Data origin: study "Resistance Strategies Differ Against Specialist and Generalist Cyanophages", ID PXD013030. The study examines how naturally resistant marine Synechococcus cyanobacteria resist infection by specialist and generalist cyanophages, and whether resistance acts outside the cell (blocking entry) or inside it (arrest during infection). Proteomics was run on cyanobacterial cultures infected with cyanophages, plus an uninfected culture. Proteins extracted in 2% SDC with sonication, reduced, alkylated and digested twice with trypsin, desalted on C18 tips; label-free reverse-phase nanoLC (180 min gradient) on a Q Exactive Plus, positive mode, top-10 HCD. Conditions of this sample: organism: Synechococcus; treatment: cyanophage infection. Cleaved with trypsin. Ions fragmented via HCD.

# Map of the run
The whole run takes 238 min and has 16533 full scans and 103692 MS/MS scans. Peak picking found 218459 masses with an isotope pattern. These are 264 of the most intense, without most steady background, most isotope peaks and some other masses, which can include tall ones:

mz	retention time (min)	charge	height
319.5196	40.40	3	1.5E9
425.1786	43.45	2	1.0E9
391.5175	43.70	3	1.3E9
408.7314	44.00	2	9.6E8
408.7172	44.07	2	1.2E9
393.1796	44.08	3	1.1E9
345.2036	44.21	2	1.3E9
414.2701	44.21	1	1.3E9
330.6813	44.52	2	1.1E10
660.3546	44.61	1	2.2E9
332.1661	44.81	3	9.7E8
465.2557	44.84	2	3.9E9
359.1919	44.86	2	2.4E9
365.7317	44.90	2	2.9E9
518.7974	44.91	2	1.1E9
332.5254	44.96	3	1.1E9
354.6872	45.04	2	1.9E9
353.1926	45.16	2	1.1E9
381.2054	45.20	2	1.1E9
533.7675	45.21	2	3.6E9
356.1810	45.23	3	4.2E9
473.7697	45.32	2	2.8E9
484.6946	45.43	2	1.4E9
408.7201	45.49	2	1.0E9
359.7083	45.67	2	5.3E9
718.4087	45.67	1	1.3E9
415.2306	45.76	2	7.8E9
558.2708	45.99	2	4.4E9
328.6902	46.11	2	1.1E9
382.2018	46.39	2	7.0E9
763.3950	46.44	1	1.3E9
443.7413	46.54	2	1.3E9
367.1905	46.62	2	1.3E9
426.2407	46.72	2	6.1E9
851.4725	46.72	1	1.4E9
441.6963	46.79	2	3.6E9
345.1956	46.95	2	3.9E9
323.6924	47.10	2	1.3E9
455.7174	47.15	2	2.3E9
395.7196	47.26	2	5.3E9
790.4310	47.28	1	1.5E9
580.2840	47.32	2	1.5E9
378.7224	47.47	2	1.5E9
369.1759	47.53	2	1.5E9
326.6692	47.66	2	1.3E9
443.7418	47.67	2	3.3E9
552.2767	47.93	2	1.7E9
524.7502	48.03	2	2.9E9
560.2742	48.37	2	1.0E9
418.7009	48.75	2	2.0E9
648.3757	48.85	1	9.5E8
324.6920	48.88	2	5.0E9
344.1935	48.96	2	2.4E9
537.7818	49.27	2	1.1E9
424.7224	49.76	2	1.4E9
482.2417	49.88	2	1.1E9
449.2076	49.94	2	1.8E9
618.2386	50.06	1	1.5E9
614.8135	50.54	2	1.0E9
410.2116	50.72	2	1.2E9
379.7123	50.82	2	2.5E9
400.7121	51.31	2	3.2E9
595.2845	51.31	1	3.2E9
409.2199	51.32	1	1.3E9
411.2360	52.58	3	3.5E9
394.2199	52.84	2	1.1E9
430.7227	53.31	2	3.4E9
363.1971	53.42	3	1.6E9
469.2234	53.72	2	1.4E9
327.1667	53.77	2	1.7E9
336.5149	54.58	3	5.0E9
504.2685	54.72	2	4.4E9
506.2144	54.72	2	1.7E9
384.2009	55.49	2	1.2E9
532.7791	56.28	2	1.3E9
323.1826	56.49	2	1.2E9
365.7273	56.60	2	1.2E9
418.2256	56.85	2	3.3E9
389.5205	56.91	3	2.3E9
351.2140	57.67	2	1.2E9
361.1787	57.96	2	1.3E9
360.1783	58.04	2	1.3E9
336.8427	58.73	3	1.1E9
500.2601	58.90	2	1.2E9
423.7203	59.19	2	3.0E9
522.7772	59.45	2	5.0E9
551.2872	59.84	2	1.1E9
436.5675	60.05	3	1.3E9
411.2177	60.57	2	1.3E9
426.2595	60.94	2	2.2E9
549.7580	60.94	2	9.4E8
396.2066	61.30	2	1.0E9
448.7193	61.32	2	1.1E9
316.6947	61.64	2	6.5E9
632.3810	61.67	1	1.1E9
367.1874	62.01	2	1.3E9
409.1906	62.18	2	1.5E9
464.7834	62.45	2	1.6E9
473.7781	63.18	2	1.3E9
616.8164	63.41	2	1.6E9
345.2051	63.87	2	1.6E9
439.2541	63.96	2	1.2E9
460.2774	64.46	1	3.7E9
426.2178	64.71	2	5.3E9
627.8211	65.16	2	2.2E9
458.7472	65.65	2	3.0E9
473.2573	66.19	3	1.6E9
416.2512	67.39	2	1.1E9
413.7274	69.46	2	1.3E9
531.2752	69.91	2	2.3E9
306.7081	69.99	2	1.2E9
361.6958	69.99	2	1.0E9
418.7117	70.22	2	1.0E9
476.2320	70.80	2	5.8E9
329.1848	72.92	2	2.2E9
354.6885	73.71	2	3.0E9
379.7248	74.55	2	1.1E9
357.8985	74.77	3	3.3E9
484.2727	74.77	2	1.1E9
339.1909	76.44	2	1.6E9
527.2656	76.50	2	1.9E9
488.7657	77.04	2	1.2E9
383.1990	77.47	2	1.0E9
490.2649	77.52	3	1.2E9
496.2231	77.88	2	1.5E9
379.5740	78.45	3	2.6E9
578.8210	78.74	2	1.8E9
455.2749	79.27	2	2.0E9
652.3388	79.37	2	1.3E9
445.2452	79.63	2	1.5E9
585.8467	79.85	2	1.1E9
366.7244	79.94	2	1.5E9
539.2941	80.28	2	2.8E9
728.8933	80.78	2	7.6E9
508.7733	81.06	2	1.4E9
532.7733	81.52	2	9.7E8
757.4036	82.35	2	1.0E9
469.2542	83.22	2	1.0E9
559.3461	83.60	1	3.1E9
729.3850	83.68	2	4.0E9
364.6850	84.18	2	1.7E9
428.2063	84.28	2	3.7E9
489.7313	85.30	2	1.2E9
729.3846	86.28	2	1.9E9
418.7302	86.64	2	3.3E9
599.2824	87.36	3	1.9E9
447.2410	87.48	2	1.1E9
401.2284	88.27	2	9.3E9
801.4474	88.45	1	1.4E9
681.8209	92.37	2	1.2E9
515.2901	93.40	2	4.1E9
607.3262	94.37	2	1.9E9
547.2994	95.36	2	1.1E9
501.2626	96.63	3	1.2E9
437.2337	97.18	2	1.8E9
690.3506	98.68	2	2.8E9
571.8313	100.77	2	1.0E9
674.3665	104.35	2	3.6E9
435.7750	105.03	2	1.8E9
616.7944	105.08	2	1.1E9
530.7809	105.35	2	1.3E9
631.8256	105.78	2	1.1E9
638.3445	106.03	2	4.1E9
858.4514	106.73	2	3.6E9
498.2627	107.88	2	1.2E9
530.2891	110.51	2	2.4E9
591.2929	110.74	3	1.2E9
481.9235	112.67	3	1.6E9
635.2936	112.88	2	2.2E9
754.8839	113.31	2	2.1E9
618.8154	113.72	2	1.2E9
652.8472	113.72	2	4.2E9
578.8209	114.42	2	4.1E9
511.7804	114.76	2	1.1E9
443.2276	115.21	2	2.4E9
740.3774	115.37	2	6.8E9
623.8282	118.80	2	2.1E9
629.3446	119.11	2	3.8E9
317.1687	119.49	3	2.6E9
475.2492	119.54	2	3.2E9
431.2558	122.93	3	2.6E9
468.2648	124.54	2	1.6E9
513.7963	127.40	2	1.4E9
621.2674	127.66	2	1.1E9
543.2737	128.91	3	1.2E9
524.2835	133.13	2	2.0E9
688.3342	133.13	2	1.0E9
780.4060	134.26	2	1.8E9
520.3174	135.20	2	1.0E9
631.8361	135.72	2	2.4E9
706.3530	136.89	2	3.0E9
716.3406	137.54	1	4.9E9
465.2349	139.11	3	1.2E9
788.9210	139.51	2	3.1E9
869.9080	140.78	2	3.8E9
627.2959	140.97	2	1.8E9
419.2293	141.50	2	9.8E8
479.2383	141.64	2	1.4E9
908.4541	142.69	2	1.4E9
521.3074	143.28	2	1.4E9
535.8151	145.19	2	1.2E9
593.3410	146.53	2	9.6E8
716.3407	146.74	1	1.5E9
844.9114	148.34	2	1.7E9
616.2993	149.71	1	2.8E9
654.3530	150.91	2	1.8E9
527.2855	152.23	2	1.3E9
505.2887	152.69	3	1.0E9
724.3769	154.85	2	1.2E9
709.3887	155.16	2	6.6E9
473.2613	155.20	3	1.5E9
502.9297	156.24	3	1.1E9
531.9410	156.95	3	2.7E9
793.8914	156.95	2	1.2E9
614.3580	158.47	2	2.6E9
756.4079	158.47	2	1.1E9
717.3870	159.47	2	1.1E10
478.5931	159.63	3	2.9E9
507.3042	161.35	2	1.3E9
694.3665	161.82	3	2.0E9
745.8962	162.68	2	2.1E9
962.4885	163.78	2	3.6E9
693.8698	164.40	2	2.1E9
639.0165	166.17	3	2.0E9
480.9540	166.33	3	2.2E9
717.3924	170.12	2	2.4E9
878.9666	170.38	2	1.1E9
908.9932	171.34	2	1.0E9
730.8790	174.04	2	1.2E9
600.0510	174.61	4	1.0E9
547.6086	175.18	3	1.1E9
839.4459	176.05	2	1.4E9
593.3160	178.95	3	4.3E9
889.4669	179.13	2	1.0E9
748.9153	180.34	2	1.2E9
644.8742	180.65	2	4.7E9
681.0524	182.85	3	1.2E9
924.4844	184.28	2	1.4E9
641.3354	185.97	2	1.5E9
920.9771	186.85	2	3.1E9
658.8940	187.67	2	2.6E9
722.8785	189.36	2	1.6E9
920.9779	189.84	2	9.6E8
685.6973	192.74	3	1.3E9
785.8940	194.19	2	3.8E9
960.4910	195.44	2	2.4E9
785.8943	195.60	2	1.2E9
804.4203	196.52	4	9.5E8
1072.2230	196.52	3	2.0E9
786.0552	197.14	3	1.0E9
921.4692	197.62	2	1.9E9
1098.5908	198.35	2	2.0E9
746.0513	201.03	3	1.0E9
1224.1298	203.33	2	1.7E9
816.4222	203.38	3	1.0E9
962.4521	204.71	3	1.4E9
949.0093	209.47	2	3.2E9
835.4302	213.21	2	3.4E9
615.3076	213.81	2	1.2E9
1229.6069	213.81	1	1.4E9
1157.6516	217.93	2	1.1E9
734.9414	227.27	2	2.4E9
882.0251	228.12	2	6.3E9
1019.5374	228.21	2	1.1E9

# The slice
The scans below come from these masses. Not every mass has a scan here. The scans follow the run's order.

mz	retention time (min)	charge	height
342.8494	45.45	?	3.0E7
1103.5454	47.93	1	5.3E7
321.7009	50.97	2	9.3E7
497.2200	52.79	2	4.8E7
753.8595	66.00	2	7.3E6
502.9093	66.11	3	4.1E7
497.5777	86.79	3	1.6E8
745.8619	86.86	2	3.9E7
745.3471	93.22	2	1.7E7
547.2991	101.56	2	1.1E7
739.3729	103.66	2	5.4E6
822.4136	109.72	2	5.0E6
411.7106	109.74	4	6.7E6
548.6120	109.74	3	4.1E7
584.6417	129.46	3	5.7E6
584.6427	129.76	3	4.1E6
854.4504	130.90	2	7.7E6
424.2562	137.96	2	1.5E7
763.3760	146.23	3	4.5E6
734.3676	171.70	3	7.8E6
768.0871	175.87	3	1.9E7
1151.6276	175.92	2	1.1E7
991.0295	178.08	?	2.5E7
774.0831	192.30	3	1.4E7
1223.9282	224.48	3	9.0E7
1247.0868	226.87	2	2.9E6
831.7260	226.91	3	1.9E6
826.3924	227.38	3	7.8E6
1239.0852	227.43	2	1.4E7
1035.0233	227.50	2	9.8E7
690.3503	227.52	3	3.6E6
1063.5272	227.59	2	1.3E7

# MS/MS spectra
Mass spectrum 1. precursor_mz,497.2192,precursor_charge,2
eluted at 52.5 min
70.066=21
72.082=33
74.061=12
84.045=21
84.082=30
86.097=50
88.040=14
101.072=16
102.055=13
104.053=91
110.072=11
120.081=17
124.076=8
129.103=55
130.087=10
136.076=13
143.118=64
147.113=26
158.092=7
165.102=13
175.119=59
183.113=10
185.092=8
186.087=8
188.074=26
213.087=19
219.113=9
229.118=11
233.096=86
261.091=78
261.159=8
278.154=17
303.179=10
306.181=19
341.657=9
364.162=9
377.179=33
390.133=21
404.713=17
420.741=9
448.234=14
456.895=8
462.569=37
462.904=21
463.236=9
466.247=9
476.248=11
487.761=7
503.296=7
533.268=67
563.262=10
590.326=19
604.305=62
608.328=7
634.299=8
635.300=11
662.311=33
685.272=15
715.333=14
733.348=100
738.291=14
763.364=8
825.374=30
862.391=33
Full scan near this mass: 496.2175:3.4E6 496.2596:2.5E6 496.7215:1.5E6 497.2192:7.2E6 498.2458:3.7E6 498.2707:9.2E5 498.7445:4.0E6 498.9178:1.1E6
Interpreted peaks:
y1 +R: 175.119
y3 +SD: 377.179
y4 +V: 476.248
y5 +G: 533.268
y6 +A: 604.305
y7 +E: 733.348
y8 +E: 862.391
b2 +ME: 261.091
b3 +E: 390.133
y1-NH3: 158.092
y7-H2O: 715.333
a2: 233.096
imm. V: 72.082
imm. E-H2O: 84.045
imm. D: 88.040
imm. E: 102.055
imm. M: 104.053
First choice: MEEAGVSDR (99%)

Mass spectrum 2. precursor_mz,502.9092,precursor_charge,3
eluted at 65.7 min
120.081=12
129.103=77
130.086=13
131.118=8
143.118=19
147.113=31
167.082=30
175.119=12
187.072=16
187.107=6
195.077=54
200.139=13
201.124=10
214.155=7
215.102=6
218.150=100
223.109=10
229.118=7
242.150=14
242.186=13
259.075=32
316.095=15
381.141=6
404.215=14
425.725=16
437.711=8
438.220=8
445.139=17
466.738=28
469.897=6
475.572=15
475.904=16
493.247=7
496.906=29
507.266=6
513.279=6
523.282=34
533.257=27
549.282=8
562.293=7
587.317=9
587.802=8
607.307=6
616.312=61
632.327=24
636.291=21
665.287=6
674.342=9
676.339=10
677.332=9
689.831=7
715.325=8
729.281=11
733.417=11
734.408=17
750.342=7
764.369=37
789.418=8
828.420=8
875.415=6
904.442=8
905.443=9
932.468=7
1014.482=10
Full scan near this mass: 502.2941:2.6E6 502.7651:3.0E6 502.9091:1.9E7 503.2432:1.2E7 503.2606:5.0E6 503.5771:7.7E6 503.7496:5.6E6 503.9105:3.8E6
Interpreted peaks:
y1 +K: 147.113
y2 +A: 218.150
y4 +AD: 404.215
y5 +E: 533.257
y6 +V: 632.327
y9 +GDK: 932.468
y9^2+: 466.738
y10^2+ +L: 523.282
y11^2+ +E: 587.802
y12^2+ +G: 616.312
y13^2+ +M(ox): 689.831
y1-H2O: 129.103
y1-NH3: 130.086
y2-H2O: 200.139
y2-NH3: 201.124
y12-H2O^2+: 607.307
b2-NH3: 259.075
b3-NH3: 316.095
b4-NH3: 445.139
b7-H2O: 729.281
p-H2O^3+: 496.906
GE internal: 187.072
VE internal: 229.118
First choice: QM(ox)GELGDKVEADAK (99%)

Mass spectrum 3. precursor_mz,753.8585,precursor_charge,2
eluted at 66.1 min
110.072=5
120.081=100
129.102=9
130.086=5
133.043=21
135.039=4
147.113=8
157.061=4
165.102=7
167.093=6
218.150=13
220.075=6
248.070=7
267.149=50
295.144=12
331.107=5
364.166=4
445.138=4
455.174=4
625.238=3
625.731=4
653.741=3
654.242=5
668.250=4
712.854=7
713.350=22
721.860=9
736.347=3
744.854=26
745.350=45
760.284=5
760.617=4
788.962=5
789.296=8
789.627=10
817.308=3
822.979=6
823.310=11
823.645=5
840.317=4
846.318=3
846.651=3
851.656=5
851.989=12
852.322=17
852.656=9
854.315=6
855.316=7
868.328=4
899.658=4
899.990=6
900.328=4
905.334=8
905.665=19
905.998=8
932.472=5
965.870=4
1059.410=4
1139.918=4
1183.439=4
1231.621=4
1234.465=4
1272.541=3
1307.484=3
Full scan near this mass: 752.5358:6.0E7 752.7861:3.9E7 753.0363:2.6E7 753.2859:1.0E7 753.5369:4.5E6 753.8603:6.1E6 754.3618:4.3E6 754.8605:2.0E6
Same neutral mass as scan 2, in a different charge state and at about the same time. The peaks in common include that scan's y1, y2 and y9.
Interpreted peaks:
y1 +K: 147.113
y2 +A: 218.150
y9: 932.472
y12 +GEL: 1231.621
y1-H2O: 129.102
y1-NH3: 130.086
b4-NH3: 445.138
b12-NH3: 1272.541
p-CH4SO^2+: 721.860
p-H2O^2+: 744.854
p-NH3^2+: 745.350
First choice: QM(ox)GELGDKVEADAK (90%)

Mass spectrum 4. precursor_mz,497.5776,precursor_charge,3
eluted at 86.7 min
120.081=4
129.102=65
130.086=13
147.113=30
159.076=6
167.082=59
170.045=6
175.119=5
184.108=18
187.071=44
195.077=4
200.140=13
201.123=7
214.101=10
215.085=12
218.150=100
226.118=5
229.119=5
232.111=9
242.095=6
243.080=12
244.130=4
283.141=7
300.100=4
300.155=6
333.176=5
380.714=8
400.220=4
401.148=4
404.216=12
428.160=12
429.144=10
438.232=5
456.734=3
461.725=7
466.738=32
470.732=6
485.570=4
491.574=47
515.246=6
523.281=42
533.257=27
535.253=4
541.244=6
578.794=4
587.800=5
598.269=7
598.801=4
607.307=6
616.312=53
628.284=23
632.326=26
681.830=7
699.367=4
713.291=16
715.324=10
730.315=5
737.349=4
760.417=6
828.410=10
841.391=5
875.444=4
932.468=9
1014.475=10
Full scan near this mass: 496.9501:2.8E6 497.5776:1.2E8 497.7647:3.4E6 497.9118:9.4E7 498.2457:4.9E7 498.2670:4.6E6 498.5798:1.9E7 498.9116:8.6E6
Against scan 3, this peptide measures about 15.99 Da lighter. The peaks in common include that scan's y1, y2 and y9.
Interpreted peaks:
y1 +K: 147.113
y2 +A: 218.150
y3 +D: 333.176
y4 +A: 404.216
y5 +E: 533.257
y6 +V: 632.326
y7 +K: 760.417
y7^2+: 380.714
y8 +D: 875.444
y8^2+: 438.232
y9 +G: 932.468
y9^2+: 466.738
y10^2+ +L: 523.281
y11^2+ +E: 587.800
y12^2+ +G: 616.312
y13^2+ +M: 681.830
y1-H2O: 129.102
y1-NH3: 130.086
y2-H2O: 200.140
y2-NH3: 201.123
y5-H2O: 515.246
y11-H2O^2+: 578.794
y12-H2O^2+: 607.307
b2-H2O: 242.095
b2-NH3: 243.080
b3-NH3: 300.100
b4-H2O: 428.160
b4-NH3: 429.144
b5-H2O: 541.244
b6-H2O: 598.269
b7-H2O: 713.291
b8-H2O: 841.391
b9-H2O^2+: 470.732
b10-H2O^2+: 535.253
b12-H2O^2+: 628.284
a2: 232.111
p-H2O^3+: 491.574
GE-CO internal: 159.076
GE internal: 187.071
VE internal: 229.119
DK internal: 244.130
GEL internal: 300.155
GDKV internal: 400.220
First choice: QMGELGDKVEADAK (99%)

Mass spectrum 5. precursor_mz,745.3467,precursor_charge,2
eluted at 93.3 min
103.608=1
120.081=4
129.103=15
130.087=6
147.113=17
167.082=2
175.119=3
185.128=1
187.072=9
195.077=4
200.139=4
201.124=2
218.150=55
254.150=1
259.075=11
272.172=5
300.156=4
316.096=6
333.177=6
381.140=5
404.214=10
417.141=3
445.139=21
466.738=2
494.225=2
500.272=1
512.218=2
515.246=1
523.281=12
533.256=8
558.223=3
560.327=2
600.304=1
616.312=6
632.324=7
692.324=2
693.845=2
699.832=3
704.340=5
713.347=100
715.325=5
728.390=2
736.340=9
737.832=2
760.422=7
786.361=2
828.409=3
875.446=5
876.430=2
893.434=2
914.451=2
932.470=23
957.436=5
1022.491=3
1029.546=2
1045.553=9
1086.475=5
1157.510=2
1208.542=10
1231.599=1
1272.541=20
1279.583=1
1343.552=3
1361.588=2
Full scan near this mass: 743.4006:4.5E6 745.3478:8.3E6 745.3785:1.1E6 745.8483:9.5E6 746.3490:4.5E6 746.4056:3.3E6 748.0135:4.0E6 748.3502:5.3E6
Against scan 3, the neutral mass is about 17.02 Da lighter. Shared peaks include scan 3's y1, y2 and y9.
Interpreted peaks:
y1 +K: 147.113
y2 +A: 218.150
y3 +D: 333.177
y4 +A: 404.214
y5 +E: 533.256
y6 +V: 632.324
y7 +K: 760.422
y8 +D: 875.446
y9 +G: 932.470
y9^2+: 466.738
y10 +L: 1045.553
y10^2+: 523.281
y12^2+ +GE: 616.312
b2 +(pyro)-QM(ox): 259.075
b3 +G: 316.096
b4 +E: 445.139
b5 +L: 558.223
b9: 957.436
b10 +E: 1086.475
b11 +A: 1157.510
b12 +D: 1272.541
y1-H2O: 129.103
y1-NH3: 130.087
y2-H2O: 200.139
y2-NH3: 201.124
y5-H2O: 515.246
y9-H2O: 914.451
b2-CH4SO: 195.077
b4-CH4SO: 381.140
b5-CH4SO: 494.225
b9-CH4SO: 893.434
b12-CH4SO: 1208.542
b13-CH4SO: 1279.583
p-CH4SO^2+: 713.347
p-H2O^2+: 736.340
GE internal: 187.072
GEL internal: 300.156
First choice: (pyro)-QM(ox)GELGDKVEADAK (99%)

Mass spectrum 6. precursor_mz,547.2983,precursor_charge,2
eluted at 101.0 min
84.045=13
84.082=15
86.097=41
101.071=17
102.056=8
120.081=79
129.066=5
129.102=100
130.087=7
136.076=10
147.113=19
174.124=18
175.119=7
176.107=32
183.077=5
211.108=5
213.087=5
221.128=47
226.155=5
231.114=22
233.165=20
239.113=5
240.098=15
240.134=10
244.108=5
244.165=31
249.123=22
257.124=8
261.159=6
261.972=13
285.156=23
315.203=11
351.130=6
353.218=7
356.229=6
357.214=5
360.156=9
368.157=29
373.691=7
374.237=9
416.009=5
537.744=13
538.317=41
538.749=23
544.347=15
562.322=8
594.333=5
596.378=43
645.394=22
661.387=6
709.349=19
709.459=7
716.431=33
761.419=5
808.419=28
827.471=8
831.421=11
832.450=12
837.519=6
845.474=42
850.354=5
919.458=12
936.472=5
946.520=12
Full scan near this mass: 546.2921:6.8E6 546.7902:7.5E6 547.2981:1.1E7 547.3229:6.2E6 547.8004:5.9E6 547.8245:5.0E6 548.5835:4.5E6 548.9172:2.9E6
Interpreted peaks:
y1 +K: 147.113
y3 +QV: 374.237
y5 +GI: 544.347
y6 +T: 645.394
y7 +A: 716.431
y8 +E: 845.474
y9 +T: 946.520
b2 +FT: 249.123
y1-H2O: 129.102
y1-NH3: 130.087
y3-H2O: 356.229
y3-NH3: 357.214
b2-H2O: 231.114
b3-H2O: 360.156
a2: 221.128
imm. E-H2O: 84.045
imm. K-NH3: 84.082
imm. L/I: 86.097
imm. Q: 101.071
imm. E: 102.056
imm. F: 120.081
First choice: FTEATGIQVK (99%)
Looks chimeric with: QQQLPALAPK (2+, m/z 547.32): y2 244.165, b2 257.124, y3 315.203, y6 596.378, y7 709.459, y8 837.519

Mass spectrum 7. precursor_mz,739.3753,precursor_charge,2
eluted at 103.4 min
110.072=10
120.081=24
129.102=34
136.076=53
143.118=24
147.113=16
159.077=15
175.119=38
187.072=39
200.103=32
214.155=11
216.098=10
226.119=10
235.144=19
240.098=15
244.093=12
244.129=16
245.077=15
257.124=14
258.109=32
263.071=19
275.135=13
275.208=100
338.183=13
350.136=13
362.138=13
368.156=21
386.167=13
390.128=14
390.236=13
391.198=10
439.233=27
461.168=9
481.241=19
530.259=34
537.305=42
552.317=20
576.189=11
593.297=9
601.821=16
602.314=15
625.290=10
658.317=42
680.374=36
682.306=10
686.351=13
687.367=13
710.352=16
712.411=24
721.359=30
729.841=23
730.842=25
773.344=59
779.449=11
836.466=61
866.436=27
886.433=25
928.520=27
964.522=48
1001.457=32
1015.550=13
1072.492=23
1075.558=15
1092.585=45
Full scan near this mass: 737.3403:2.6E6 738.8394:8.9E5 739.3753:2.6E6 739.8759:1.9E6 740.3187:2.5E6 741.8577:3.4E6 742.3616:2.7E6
Interpreted peaks:
y1 +R: 175.119
y2 +Y: 338.183
y3 +T: 439.233
y4 +L: 552.317
y5 +Q: 680.374
y6 +V: 779.449
y7 +G: 836.466
y8 +Q: 964.522
y9 +Q: 1092.585
b2 +DA: 187.072
b3 +A: 258.109
b4 +Q: 386.167
y9-NH3: 1075.558
y10-H2O^2+: 601.821
y10-NH3^2+: 602.314
b3-H2O: 240.098
b4-H2O: 368.156
a2: 159.077
imm. Y: 136.076
First choice: DAAQQQGVQLTYR (99%)

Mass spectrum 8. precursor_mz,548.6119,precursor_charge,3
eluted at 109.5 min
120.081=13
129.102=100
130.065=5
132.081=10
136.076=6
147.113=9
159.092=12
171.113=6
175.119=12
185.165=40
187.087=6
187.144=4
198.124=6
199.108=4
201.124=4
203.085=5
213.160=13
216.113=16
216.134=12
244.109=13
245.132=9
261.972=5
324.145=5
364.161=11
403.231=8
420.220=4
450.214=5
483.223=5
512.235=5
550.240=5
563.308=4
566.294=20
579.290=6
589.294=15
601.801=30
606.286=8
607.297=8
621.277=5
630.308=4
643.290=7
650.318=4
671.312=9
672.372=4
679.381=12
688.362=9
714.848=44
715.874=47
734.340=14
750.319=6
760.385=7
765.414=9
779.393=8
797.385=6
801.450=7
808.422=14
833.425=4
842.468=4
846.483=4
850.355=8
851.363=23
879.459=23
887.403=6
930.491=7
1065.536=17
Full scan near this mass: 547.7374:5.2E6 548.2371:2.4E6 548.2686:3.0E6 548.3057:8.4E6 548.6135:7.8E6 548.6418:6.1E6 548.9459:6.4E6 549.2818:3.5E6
Interpreted peaks:
y1 +R: 175.119
y3 +VE: 403.231
y4 +Y: 566.294
y5 +I: 679.381
y6 +E: 808.422
y7 +A: 879.459
y8 +W: 1065.536
y9^2+ +H: 601.801
y11^2+ +PE: 714.848
b2 +SK: 216.134
b5 +PEH: 579.290
b8^2+ +WAE: 483.223
b2-H2O: 198.124
b2-NH3: 199.108
PEH internal: 364.161
PEHW internal: 550.240
PEHWA internal: 621.277
PEHWAE internal: 750.319
imm. Y: 136.076
imm. W: 159.092
First choice: SKPEHWAEIYVER (99%)

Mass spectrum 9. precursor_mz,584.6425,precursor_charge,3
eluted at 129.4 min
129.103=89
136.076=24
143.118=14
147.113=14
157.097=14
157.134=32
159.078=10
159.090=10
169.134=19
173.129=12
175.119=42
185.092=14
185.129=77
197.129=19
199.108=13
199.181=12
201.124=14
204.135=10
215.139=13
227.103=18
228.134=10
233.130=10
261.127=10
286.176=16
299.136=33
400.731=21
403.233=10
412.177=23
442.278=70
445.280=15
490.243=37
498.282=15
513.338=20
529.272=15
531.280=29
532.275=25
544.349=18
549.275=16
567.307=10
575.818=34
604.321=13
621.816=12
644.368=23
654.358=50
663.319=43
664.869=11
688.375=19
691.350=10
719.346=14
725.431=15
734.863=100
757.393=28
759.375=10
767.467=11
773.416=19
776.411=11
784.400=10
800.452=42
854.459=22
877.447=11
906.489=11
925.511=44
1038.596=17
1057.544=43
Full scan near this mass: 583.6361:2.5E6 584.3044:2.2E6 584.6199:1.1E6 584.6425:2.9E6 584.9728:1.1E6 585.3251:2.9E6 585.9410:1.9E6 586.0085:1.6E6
Interpreted peaks:
y1 +K: 147.113
y4 +DRW: 604.321
y5 +D: 719.346
y8 +PQI: 1057.544
y8^2+: 529.272
y10^2+ +GQ: 621.816
y12^2+ +PE: 734.863
y12^3+: 490.243
y13^2+ +V: 784.400
b2 +LA: 185.129
y1-H2O: 129.103
a2: 157.134
imm. W: 159.090
First choice: LAVPEGQPQIDDRWK (99%)
Looks chimeric with: KLASLPDPLGR (2+, m/z 583.85): y1 175.119, y4 442.278, b5 513.338, y6 654.358, y9 925.511, y10 1038.596

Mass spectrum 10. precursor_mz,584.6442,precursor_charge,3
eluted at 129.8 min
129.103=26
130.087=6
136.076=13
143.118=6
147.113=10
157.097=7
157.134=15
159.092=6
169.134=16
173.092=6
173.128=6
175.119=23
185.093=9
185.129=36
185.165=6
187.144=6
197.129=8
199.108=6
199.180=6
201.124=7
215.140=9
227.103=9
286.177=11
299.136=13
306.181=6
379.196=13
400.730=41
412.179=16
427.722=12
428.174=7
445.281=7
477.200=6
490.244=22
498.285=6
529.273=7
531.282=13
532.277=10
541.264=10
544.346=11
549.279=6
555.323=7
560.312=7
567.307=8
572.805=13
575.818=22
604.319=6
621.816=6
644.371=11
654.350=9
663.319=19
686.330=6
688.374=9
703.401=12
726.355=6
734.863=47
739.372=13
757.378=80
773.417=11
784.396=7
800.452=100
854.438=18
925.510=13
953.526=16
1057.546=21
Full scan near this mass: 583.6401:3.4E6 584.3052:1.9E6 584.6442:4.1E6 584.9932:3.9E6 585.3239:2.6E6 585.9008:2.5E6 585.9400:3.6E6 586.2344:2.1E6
The same precursor as scan 9 and at about the same time. Shared peaks include scan 9's y1, y4, y8, y8^2+, y10^2+, y12^2+, y12^3+ and y13^2+.
Interpreted peaks:
y1 +K: 147.113
y4 +DRW: 604.319
y8: 1057.546
y8^2+: 529.273
y10^2+ +GQ: 621.816
y11^2+ +E: 686.330
y12^2+ +P: 734.863
y12^3+: 490.244
y13^2+ +V: 784.396
b2 +LA: 185.129
b6: 567.307
y1-H2O: 129.103
y1-NH3: 130.087
y12-NH3^2+: 726.355
a2: 157.134
PEGQ internal: 412.179
imm. W: 159.092
First choice: LAVPEGQPQIDDRWK (99%)

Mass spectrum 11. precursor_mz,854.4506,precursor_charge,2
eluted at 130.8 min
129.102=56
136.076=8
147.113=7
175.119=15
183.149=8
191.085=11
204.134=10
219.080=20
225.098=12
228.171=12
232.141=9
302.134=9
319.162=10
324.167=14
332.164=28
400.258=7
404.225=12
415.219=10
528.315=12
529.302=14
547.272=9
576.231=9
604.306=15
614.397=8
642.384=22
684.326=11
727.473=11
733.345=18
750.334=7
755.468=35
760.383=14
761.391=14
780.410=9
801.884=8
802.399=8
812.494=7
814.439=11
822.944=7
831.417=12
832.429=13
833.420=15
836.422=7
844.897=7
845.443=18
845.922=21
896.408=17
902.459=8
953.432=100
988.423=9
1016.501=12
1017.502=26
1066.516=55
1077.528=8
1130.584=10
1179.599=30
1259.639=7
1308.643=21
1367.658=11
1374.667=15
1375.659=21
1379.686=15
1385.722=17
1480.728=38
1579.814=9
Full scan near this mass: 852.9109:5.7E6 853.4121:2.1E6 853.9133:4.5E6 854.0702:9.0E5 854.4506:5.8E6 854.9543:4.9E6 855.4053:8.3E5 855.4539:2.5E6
Interpreted peaks:
y1 +R: 175.119
y2 +G: 232.141
y4 +TA: 404.225
y6 +AE: 604.306
y7 +E: 733.345
y8 +Y: 896.408
y9 +G: 953.432
y10 +L: 1066.516
y11 +L: 1179.599
y12 +E: 1308.643
y13 +A: 1379.686
y14 +T: 1480.728
y15 +V: 1579.814
b2 +KV: 228.171
b4 +TA: 400.258
b5 +E: 529.302
b6 +L: 642.384
b7 +L: 755.468
b8 +G: 812.494
a7: 727.473
p-H2O^2+: 845.443
TAE internal: 302.134
TAEL internal: 415.219
imm. Y: 136.076
First choice: KVTAELLGYEAETAGR (99%)
Looks chimeric with: M(ox)AIDEINAAGGVEVDGK (2+, m/z 852.91): y1 147.113, y2 204.134, b2 219.080, y3 319.162, b3 332.164, y5 547.272, b5 576.231, y8 760.383, y9 831.417, y10 902.459, y11 1016.501

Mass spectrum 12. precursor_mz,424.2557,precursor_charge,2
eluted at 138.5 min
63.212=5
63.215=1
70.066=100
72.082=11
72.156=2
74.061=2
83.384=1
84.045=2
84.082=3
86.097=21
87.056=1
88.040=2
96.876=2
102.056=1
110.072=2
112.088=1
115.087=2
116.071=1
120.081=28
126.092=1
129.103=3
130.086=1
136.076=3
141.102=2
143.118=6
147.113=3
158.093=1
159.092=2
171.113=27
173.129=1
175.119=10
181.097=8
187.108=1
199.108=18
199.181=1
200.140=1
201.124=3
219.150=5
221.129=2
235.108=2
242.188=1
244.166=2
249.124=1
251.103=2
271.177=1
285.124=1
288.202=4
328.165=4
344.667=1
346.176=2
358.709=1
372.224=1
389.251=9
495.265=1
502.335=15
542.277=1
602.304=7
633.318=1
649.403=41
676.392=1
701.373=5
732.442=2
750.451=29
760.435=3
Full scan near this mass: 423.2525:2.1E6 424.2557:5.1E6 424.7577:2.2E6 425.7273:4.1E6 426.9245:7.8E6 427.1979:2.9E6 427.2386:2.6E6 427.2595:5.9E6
Interpreted peaks:
y1 +R: 175.119
y2 +L: 288.202
y3 +T: 389.251
y4 +L: 502.335
y5 +F: 649.403
y6 +T: 750.451
b2 +PT: 199.108
b3 +F: 346.176
y1-NH3: 158.093
y2-NH3: 271.177
y3-NH3: 372.224
y6-H2O: 732.442
b2-H2O: 181.097
b3-H2O: 328.165
a2: 171.113
TF-CO internal: 221.129
TF internal: 249.124
imm. P: 70.066
imm. T: 74.061
imm. L/I: 86.097
imm. R-NH3: 112.088
imm. F: 120.081
First choice: PTFLTLR (99%)

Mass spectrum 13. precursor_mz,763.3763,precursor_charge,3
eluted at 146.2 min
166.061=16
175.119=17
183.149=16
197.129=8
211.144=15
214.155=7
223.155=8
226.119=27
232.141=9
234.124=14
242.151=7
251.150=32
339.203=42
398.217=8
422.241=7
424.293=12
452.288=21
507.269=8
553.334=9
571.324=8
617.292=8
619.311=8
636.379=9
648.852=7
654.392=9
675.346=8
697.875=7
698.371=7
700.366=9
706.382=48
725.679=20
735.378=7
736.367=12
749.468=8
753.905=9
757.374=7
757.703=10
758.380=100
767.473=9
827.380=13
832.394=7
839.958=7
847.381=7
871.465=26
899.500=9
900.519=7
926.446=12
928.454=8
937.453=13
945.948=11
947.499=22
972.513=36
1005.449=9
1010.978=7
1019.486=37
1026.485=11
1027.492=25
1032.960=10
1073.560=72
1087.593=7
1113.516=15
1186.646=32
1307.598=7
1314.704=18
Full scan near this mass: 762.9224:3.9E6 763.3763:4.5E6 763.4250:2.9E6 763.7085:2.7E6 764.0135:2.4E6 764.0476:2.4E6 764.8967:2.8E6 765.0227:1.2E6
Interpreted peaks:
y1 +R: 175.119
y5: 571.324
y6 +E: 700.366
y10: 1026.485
y11 +S: 1113.516
y13 +GH: 1307.598
y16^2+ +ENI: 832.394
y18^2+ +NL: 945.948
y19^2+ +F: 1019.486
y20^3+ +H: 725.679
b2 +IH: 251.150
b3 +F: 398.217
y19-NH3^2+: 1010.978
a2: 223.155
p-H2O^3+: 757.374
p-NH3^3+: 757.703
First choice: IHFNLENIGHSGGPDEPDLAR (90%)
Looks chimeric with: LPQITTLPNSVEGR (2+, m/z 762.92): b2 211.144, y2 232.141, b3 339.203, b4 452.288, b5 553.334, y7 758.380, y8 871.465, y9 972.513, y10 1073.560, y11 1186.646, y12 1314.704

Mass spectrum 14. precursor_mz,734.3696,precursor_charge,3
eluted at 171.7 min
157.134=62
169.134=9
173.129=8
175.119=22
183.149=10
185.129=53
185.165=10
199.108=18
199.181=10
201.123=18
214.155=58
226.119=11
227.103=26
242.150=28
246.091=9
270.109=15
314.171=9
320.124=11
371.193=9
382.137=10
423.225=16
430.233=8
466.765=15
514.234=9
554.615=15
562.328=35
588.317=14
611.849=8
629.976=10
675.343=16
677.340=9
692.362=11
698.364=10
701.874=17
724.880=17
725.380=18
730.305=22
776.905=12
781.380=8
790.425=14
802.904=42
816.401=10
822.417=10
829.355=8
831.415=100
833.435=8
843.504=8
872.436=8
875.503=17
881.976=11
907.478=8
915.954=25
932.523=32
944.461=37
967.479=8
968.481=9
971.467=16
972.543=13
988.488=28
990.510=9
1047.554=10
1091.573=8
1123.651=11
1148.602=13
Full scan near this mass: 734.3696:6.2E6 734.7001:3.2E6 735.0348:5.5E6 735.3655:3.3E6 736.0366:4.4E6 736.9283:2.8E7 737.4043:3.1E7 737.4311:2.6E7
Interpreted peaks:
y3 +FEK: 423.225
y7: 932.523
y7^2+: 466.765
y8 +D: 1047.554
y9 +T: 1148.602
y14^2+: 831.415
y16^2+ +PE: 944.461
y16^3+: 629.976
b2 +AL: 185.129
b3 +E: 314.171
y14-H2O^2+: 822.417
a2: 157.134
PGD internal: 270.109
PGDML internal: 514.234
First choice: ALEPEPGDMLTDPQK(cam)VFEK (35%) or something unlisted (65%)

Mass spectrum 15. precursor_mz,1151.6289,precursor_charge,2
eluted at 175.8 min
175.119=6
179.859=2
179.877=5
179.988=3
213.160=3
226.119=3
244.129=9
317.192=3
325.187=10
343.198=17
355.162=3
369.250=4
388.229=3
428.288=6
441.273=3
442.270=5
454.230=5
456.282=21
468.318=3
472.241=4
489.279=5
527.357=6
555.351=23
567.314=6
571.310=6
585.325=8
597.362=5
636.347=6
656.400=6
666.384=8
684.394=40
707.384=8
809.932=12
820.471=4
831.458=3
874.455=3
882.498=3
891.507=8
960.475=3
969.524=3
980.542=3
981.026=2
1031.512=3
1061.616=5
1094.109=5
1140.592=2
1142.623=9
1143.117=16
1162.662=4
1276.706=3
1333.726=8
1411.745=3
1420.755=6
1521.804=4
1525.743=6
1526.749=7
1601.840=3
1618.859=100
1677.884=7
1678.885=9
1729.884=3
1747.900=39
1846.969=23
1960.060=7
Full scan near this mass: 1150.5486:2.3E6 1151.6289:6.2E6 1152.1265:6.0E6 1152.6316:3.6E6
Interpreted peaks:
y1 +R: 175.119
y3 +AA: 317.192
y4 +A: 388.229
y5 +T: 489.279
y6 +F: 636.347
y7 +A: 707.384
y8 +L: 820.471
y9 +A: 891.507
y11 +GI: 1061.616
y12 +T: 1162.662
y13 +N: 1276.706
y14 +G: 1333.726
y15 +S: 1420.755
y16 +T: 1521.804
y17 +P: 1618.859
y17^2+: 809.932
y18 +E: 1747.900
y18^2+: 874.455
y19 +V: 1846.969
y20 +I: 1960.060
y22^2+ +KV: 1094.109
b2 +DK: 244.129
b3 +V: 343.198
b4 +I: 456.282
b5 +V: 555.351
b6 +E: 684.394
b8 +PT: 882.498
b9 +S: 969.524
b11 +GN: 1140.592
b14 +TGI: 1411.745
y17-NH3: 1601.840
y18-H2O: 1729.884
b2-H2O: 226.119
b3-H2O: 325.187
b6-H2O: 666.384
a4: 428.288
a5: 527.357
a6: 656.400
p-H2O^2+: 1142.623
p-NH3^2+: 1143.117
VI internal: 213.160
IALA internal: 369.250
VIVE internal: 441.273
First choice: DKVIVEPTSGNTGIALAFTAAAR (99%)

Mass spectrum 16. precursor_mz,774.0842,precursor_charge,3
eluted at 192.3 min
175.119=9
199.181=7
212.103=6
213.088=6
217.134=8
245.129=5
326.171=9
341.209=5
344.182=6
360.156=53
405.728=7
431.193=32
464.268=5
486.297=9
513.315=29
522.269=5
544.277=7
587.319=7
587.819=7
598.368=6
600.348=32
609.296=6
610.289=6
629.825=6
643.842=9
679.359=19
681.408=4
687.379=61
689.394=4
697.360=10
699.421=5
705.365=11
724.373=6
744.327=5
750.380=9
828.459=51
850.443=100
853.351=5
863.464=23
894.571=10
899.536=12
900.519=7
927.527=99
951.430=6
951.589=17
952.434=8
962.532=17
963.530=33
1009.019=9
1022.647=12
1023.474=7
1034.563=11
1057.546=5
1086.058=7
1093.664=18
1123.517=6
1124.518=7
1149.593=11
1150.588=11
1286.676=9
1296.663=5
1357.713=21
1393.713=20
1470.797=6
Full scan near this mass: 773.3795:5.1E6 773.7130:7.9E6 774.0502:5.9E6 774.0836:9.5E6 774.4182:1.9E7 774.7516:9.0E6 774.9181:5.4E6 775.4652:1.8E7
Interpreted peaks:
y1 +R: 175.119
y4 +PLQ: 513.315
y5 +S: 600.348
y6 +S: 687.379
y7 +Y: 850.443
y8 +I: 963.530
y9 +A: 1034.563
y10 +D: 1149.593
y11 +F: 1296.663
y12 +P: 1393.713
y12^2+: 697.360
b6: 598.368
b7 +T: 699.421
b8 +E: 828.459
b9 +V: 927.527
b9^2+: 464.268
b12 +PFD: 1286.676
b12^2+: 643.842
b13 +A: 1357.713
b13^2+: 679.359
b14 +I: 1470.797
b7-H2O: 681.408
b7-H2O^2+: 341.209
b8-H2O^2+: 405.728
a9: 899.536
PF-CO internal: 217.134
PF internal: 245.129
EVP internal: 326.171
LTE internal: 344.182
PFD internal: 360.156
PFDA internal: 431.193
PFDAI internal: 544.277
y10 iso1: 1150.588
First choice: RLGASLTEVPFDAIYSSPLQR (99%)

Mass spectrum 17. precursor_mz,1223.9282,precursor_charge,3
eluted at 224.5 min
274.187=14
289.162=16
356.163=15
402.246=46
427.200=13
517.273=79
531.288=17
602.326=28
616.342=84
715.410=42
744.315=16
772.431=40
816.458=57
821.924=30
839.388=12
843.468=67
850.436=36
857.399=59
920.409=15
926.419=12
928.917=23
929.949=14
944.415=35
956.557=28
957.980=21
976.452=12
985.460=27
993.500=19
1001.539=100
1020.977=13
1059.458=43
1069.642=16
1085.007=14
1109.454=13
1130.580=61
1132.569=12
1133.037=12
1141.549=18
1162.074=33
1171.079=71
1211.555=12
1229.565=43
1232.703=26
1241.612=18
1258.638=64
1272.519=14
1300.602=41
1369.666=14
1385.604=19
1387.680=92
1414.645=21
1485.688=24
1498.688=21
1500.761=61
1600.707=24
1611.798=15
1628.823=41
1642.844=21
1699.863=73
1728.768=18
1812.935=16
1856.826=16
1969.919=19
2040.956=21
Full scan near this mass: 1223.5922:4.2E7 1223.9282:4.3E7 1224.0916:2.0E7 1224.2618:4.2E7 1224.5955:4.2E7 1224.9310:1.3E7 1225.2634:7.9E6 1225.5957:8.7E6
Interpreted peaks:
y2 +VR: 274.187
y3 +Q: 402.246
y4 +D: 517.273
y5 +V: 616.342
y6 +V: 715.410
y7 +T: 816.458
y9 +GQ: 1001.539
y10 +E: 1130.580
y11 +Q: 1258.638
y12 +E: 1387.680
y13 +L: 1500.761
y14 +Q: 1628.823
y15 +A: 1699.863
y15^2+: 850.436
y16 +L: 1812.935
b6: 744.315
b7 +I: 857.399
b9 +SN(deam): 1059.458
b11 +GI: 1229.565
b12 +A: 1300.602
b13 +N: 1414.645
b14 +A: 1485.688
b15 +D: 1600.707
b16 +Q: 1728.768
b17 +Q: 1856.826
b17^2+: 928.917
b18 +L: 1969.919
b18^2+: 985.460
b19 +A: 2040.956
b19^2+: 1020.977
b20^2+ +Q: 1085.007
b21^2+ +L: 1141.549
y11-NH3: 1241.612
y12-H2O: 1369.666
y14-NH3: 1611.798
b7-H2O: 839.388
b8-H2O: 926.419
b11-H2O: 1211.555
b17-NH3^2+: 920.409
b18-H2O^2+: 976.452
b21-NH3^2+: 1133.037
First choice: EEAEREISN(deam)GIANADQQLAQLEQEGQTVVDQVR isolated at M+1 (90%)

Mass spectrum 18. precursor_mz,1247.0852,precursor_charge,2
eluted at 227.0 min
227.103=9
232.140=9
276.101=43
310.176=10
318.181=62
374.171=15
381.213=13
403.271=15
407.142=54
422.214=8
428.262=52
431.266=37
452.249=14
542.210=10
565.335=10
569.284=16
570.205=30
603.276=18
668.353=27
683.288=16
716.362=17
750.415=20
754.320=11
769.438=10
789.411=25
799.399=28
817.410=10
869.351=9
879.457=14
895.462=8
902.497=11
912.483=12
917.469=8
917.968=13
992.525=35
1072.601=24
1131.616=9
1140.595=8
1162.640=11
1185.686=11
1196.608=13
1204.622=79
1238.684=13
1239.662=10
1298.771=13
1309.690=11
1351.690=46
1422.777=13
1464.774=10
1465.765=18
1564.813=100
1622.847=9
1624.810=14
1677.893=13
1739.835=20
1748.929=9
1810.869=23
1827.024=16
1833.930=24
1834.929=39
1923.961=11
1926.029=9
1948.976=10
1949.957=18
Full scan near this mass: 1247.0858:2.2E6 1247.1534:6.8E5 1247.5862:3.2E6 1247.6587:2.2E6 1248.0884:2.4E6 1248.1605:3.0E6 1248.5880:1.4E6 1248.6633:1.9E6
Interpreted peaks:
y2 +YK: 310.176
y3 +A: 381.213
y4 +A: 452.249
y5 +L: 565.335
y7 +GQ: 750.415
y8 +E: 879.457
y11 +PDI: 1204.622
y12 +F: 1351.690
y13 +I: 1464.774
y14 +C(cam): 1624.810
y15 +D: 1739.835
y16 +A: 1810.869
y17 +L: 1923.961
b2 +M(ox)Q: 276.101
b3 +M: 407.142
b4 +Y: 570.205
b5 +L: 683.288
b6 +A: 754.320
b7 +D: 869.351
a4: 542.210
y13 iso1: 1465.765
First choice: M(ox)QMYLADC(cam)IFPDIEGQLAAYK (98%)

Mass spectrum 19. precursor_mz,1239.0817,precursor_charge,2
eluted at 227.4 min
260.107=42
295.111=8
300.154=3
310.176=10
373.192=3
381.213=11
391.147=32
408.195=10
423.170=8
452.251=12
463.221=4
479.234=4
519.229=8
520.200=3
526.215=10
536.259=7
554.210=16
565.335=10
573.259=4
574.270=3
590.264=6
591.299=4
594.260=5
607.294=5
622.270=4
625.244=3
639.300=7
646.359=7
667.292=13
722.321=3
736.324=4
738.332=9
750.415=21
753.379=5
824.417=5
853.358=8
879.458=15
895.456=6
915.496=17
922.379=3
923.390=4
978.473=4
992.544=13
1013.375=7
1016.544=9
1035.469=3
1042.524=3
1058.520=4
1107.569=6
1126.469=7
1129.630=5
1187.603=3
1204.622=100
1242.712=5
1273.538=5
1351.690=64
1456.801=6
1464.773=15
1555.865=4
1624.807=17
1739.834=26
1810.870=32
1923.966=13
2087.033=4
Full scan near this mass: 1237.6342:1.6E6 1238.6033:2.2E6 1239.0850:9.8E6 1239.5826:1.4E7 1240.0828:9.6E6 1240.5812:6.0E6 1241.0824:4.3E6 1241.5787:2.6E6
Relative to scan 18, this peptide measures about 16.01 Da lighter. The peaks in common include that scan's y8, y11, y12, y13, y14, y15, y16 and y17. Moved by the same mass: scan 18's b4 to 554.210, b5 to 667.292, b7 to 853.358.
Interpreted peaks:
y2 +YK: 310.176
y3 +A: 381.213
y4 +A: 452.251
y5 +L: 565.335
y7 +GQ: 750.415
y8 +E: 879.458
y9 +I: 992.544
y10 +D: 1107.569
y11 +P: 1204.622
y12 +F: 1351.690
y13 +I: 1464.773
y14 +C(cam): 1624.807
y15 +D: 1739.834
y16 +A: 1810.870
y17 +L: 1923.966
y18 +Y: 2087.033
b2 +MQ: 260.107
b3 +M: 391.147
b4 +Y: 554.210
b5 +L: 667.292
b6 +A: 738.332
b7 +D: 853.358
b9 +C(cam)I: 1126.469
b10 +F: 1273.538
y11-NH3: 1187.603
a4: 526.215
a5: 639.300
MY internal: 295.111
LAD internal: 300.154
MYL internal: 408.195
QMY internal: 423.170
YLAD internal: 463.221
MYLA internal: 479.234
First choice: MQMYLADC(cam)IFPDIEGQLAAYK (99%)

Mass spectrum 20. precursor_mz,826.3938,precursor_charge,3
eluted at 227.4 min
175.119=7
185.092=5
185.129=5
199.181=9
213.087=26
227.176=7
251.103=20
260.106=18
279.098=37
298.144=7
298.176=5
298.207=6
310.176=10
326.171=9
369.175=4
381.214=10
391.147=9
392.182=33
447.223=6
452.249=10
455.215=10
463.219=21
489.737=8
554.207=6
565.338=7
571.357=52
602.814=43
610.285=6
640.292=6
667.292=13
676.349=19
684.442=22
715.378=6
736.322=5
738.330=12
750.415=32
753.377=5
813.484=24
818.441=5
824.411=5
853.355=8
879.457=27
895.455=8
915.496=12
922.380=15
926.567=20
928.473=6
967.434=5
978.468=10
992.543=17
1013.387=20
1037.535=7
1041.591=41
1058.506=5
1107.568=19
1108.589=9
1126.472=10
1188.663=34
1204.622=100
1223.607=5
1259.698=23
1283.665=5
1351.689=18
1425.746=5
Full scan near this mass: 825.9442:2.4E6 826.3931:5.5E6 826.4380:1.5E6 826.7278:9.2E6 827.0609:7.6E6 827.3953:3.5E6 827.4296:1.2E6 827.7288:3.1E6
The same neutral mass as scan 19, at another charge and at about the same time. Recurring here: scan 19's y4, y5, y7, y8, y9, y10, y11 and y12.
Interpreted peaks:
y2 +YK: 310.176
y3 +A: 381.214
y4 +A: 452.249
y5 +L: 565.338
y7 +GQ: 750.415
y8 +E: 879.457
y9 +I: 992.543
y10 +D: 1107.568
y11 +P: 1204.622
y11^2+: 602.814
y12 +F: 1351.689
y12^2+: 676.349
b2 +MQ: 260.106
b3 +M: 391.147
b4 +Y: 554.207
b5 +L: 667.292
b6 +A: 738.330
b7 +D: 853.355
b8 +C(cam): 1013.387
b9 +I: 1126.472
PD-CO internal: 185.092
LA internal: 185.129
PD internal: 213.087
PDI internal: 326.171
PDIE internal: 455.215
YLAD internal: 463.219
PDIEGQ internal: 640.292
First choice: MQMYLADC(cam)IFPDIEGQLAAYK (99%)

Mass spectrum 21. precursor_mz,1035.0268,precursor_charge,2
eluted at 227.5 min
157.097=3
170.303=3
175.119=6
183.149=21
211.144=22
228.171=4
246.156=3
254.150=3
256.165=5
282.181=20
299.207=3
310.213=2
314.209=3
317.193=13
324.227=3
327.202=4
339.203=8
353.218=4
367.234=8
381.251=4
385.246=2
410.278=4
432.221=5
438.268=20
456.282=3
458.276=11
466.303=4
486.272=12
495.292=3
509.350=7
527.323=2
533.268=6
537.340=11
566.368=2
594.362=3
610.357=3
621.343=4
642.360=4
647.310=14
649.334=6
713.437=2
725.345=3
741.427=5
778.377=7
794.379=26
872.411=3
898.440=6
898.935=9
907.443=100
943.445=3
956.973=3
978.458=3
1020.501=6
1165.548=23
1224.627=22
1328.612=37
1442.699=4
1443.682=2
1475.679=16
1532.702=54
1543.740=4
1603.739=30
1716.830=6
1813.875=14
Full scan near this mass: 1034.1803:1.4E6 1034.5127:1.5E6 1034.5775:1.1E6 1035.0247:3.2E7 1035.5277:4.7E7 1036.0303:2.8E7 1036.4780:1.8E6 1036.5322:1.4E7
Interpreted peaks:
y1 +R: 175.119
y2 +A: 246.156
y3 +A: 317.193
y4 +D: 432.221
y5 +T: 533.268
y6 +N: 647.310
y7 +F: 794.379
y10 +EEI: 1165.548
y11 +Y: 1328.612
y12 +F: 1475.679
y13 +G: 1532.702
y14 +A: 1603.739
y15 +L: 1716.830
y16 +P: 1813.875
y16^2+: 907.443
y17^2+ +V: 956.973
b2 +VG: 157.097
b3 +V: 256.165
b4 +P: 353.218
b5 +L: 466.303
b6 +A: 537.340
b7 +G: 594.362
b8 +F: 741.427
y16-H2O^2+: 898.440
y16-NH3^2+: 898.935
a3: 228.171
a7: 566.368
a8: 713.437
PL-CO internal: 183.149
PL internal: 211.144
GVP internal: 254.150
PLA internal: 282.181
VPL internal: 310.213
PLAG internal: 339.203
GVPL internal: 367.234
VPLA internal: 381.251
PLAGF internal: 486.272
PLAGFY internal: 649.334
First choice: VGVPLAGFYEEIFNTDAAR (99%)

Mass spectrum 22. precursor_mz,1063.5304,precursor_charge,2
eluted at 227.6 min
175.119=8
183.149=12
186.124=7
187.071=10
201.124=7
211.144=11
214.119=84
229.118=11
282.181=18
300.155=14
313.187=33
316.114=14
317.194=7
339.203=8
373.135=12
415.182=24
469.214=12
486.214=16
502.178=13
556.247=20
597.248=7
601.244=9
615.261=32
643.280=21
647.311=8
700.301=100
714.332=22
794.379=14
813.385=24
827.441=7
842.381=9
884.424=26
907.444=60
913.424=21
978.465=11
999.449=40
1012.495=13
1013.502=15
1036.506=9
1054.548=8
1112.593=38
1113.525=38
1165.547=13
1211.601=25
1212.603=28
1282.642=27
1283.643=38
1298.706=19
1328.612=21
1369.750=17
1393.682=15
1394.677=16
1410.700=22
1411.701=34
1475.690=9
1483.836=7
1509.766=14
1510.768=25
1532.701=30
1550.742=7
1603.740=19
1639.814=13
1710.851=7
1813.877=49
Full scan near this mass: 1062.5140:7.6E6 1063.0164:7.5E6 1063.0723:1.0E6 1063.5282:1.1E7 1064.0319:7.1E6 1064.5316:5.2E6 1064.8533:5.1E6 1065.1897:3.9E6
Compared with scan 21, this peptide measures about 57.01 Da heavier. The peaks in common include scan 21's y7, y10, y11, y12, y13, y14, y16 and y16^2+.
Interpreted peaks:
y1 +R: 175.119
y3 +AA: 317.194
y6 +NTD: 647.311
y7 +F: 794.379
y9 +EI: 1036.506
y10 +E: 1165.547
y11 +Y: 1328.612
y12 +F: 1475.690
y13 +G: 1532.701
y14 +A: 1603.740
y16 +PL: 1813.877
y16^2+: 907.444
b2 +(cam)-VG: 214.119
b3 +V: 313.187
a2: 186.124
PLA internal: 282.181
PLAG internal: 339.203
First choice: (cam)-VGVPLAGFYEEIFNTDAAR (70%) or something unlisted (30%)

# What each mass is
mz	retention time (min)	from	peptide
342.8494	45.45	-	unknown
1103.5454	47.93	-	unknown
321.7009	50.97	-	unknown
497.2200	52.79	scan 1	MEEAGVSDR
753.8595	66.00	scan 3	QM(ox)GELGDKVEADAK
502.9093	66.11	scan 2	QM(ox)GELGDKVEADAK
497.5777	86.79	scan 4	QMGELGDKVEADAK
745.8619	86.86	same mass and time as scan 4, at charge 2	QMGELGDKVEADAK
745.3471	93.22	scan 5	(pyro)-QM(ox)GELGDKVEADAK
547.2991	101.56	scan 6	FTEATGIQVK
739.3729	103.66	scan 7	DAAQQQGVQLTYR
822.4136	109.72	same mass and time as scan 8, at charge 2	SKPEHWAEIYVER
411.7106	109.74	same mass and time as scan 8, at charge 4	SKPEHWAEIYVER
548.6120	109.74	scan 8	SKPEHWAEIYVER
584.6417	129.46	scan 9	LAVPEGQPQIDDRWK
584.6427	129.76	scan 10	LAVPEGQPQIDDRWK
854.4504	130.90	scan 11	KVTAELLGYEAETAGR
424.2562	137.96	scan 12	PTFLTLR
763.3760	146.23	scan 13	IHFNLENIGHSGGPDEPDLAR
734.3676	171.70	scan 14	ALEPEPGDMLTDPQK(cam)VFEK (only a guess)
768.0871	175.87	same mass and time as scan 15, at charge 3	DKVIVEPTSGNTGIALAFTAAAR
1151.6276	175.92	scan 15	DKVIVEPTSGNTGIALAFTAAAR
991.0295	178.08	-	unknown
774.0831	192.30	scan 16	RLGASLTEVPFDAIYSSPLQR
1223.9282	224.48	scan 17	EEAEREISN(deam)GIANADQQLAQLEQEGQTVVDQVR isolated at M+1
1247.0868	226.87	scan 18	M(ox)QMYLADC(cam)IFPDIEGQLAAYK
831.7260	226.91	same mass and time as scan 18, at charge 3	M(ox)QMYLADC(cam)IFPDIEGQLAAYK
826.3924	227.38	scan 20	MQMYLADC(cam)IFPDIEGQLAAYK
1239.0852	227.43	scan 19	MQMYLADC(cam)IFPDIEGQLAAYK
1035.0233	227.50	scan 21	VGVPLAGFYEEIFNTDAAR
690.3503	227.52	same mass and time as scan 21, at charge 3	VGVPLAGFYEEIFNTDAAR
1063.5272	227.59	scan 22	(cam)-VGVPLAGFYEEIFNTDAAR (uncertain)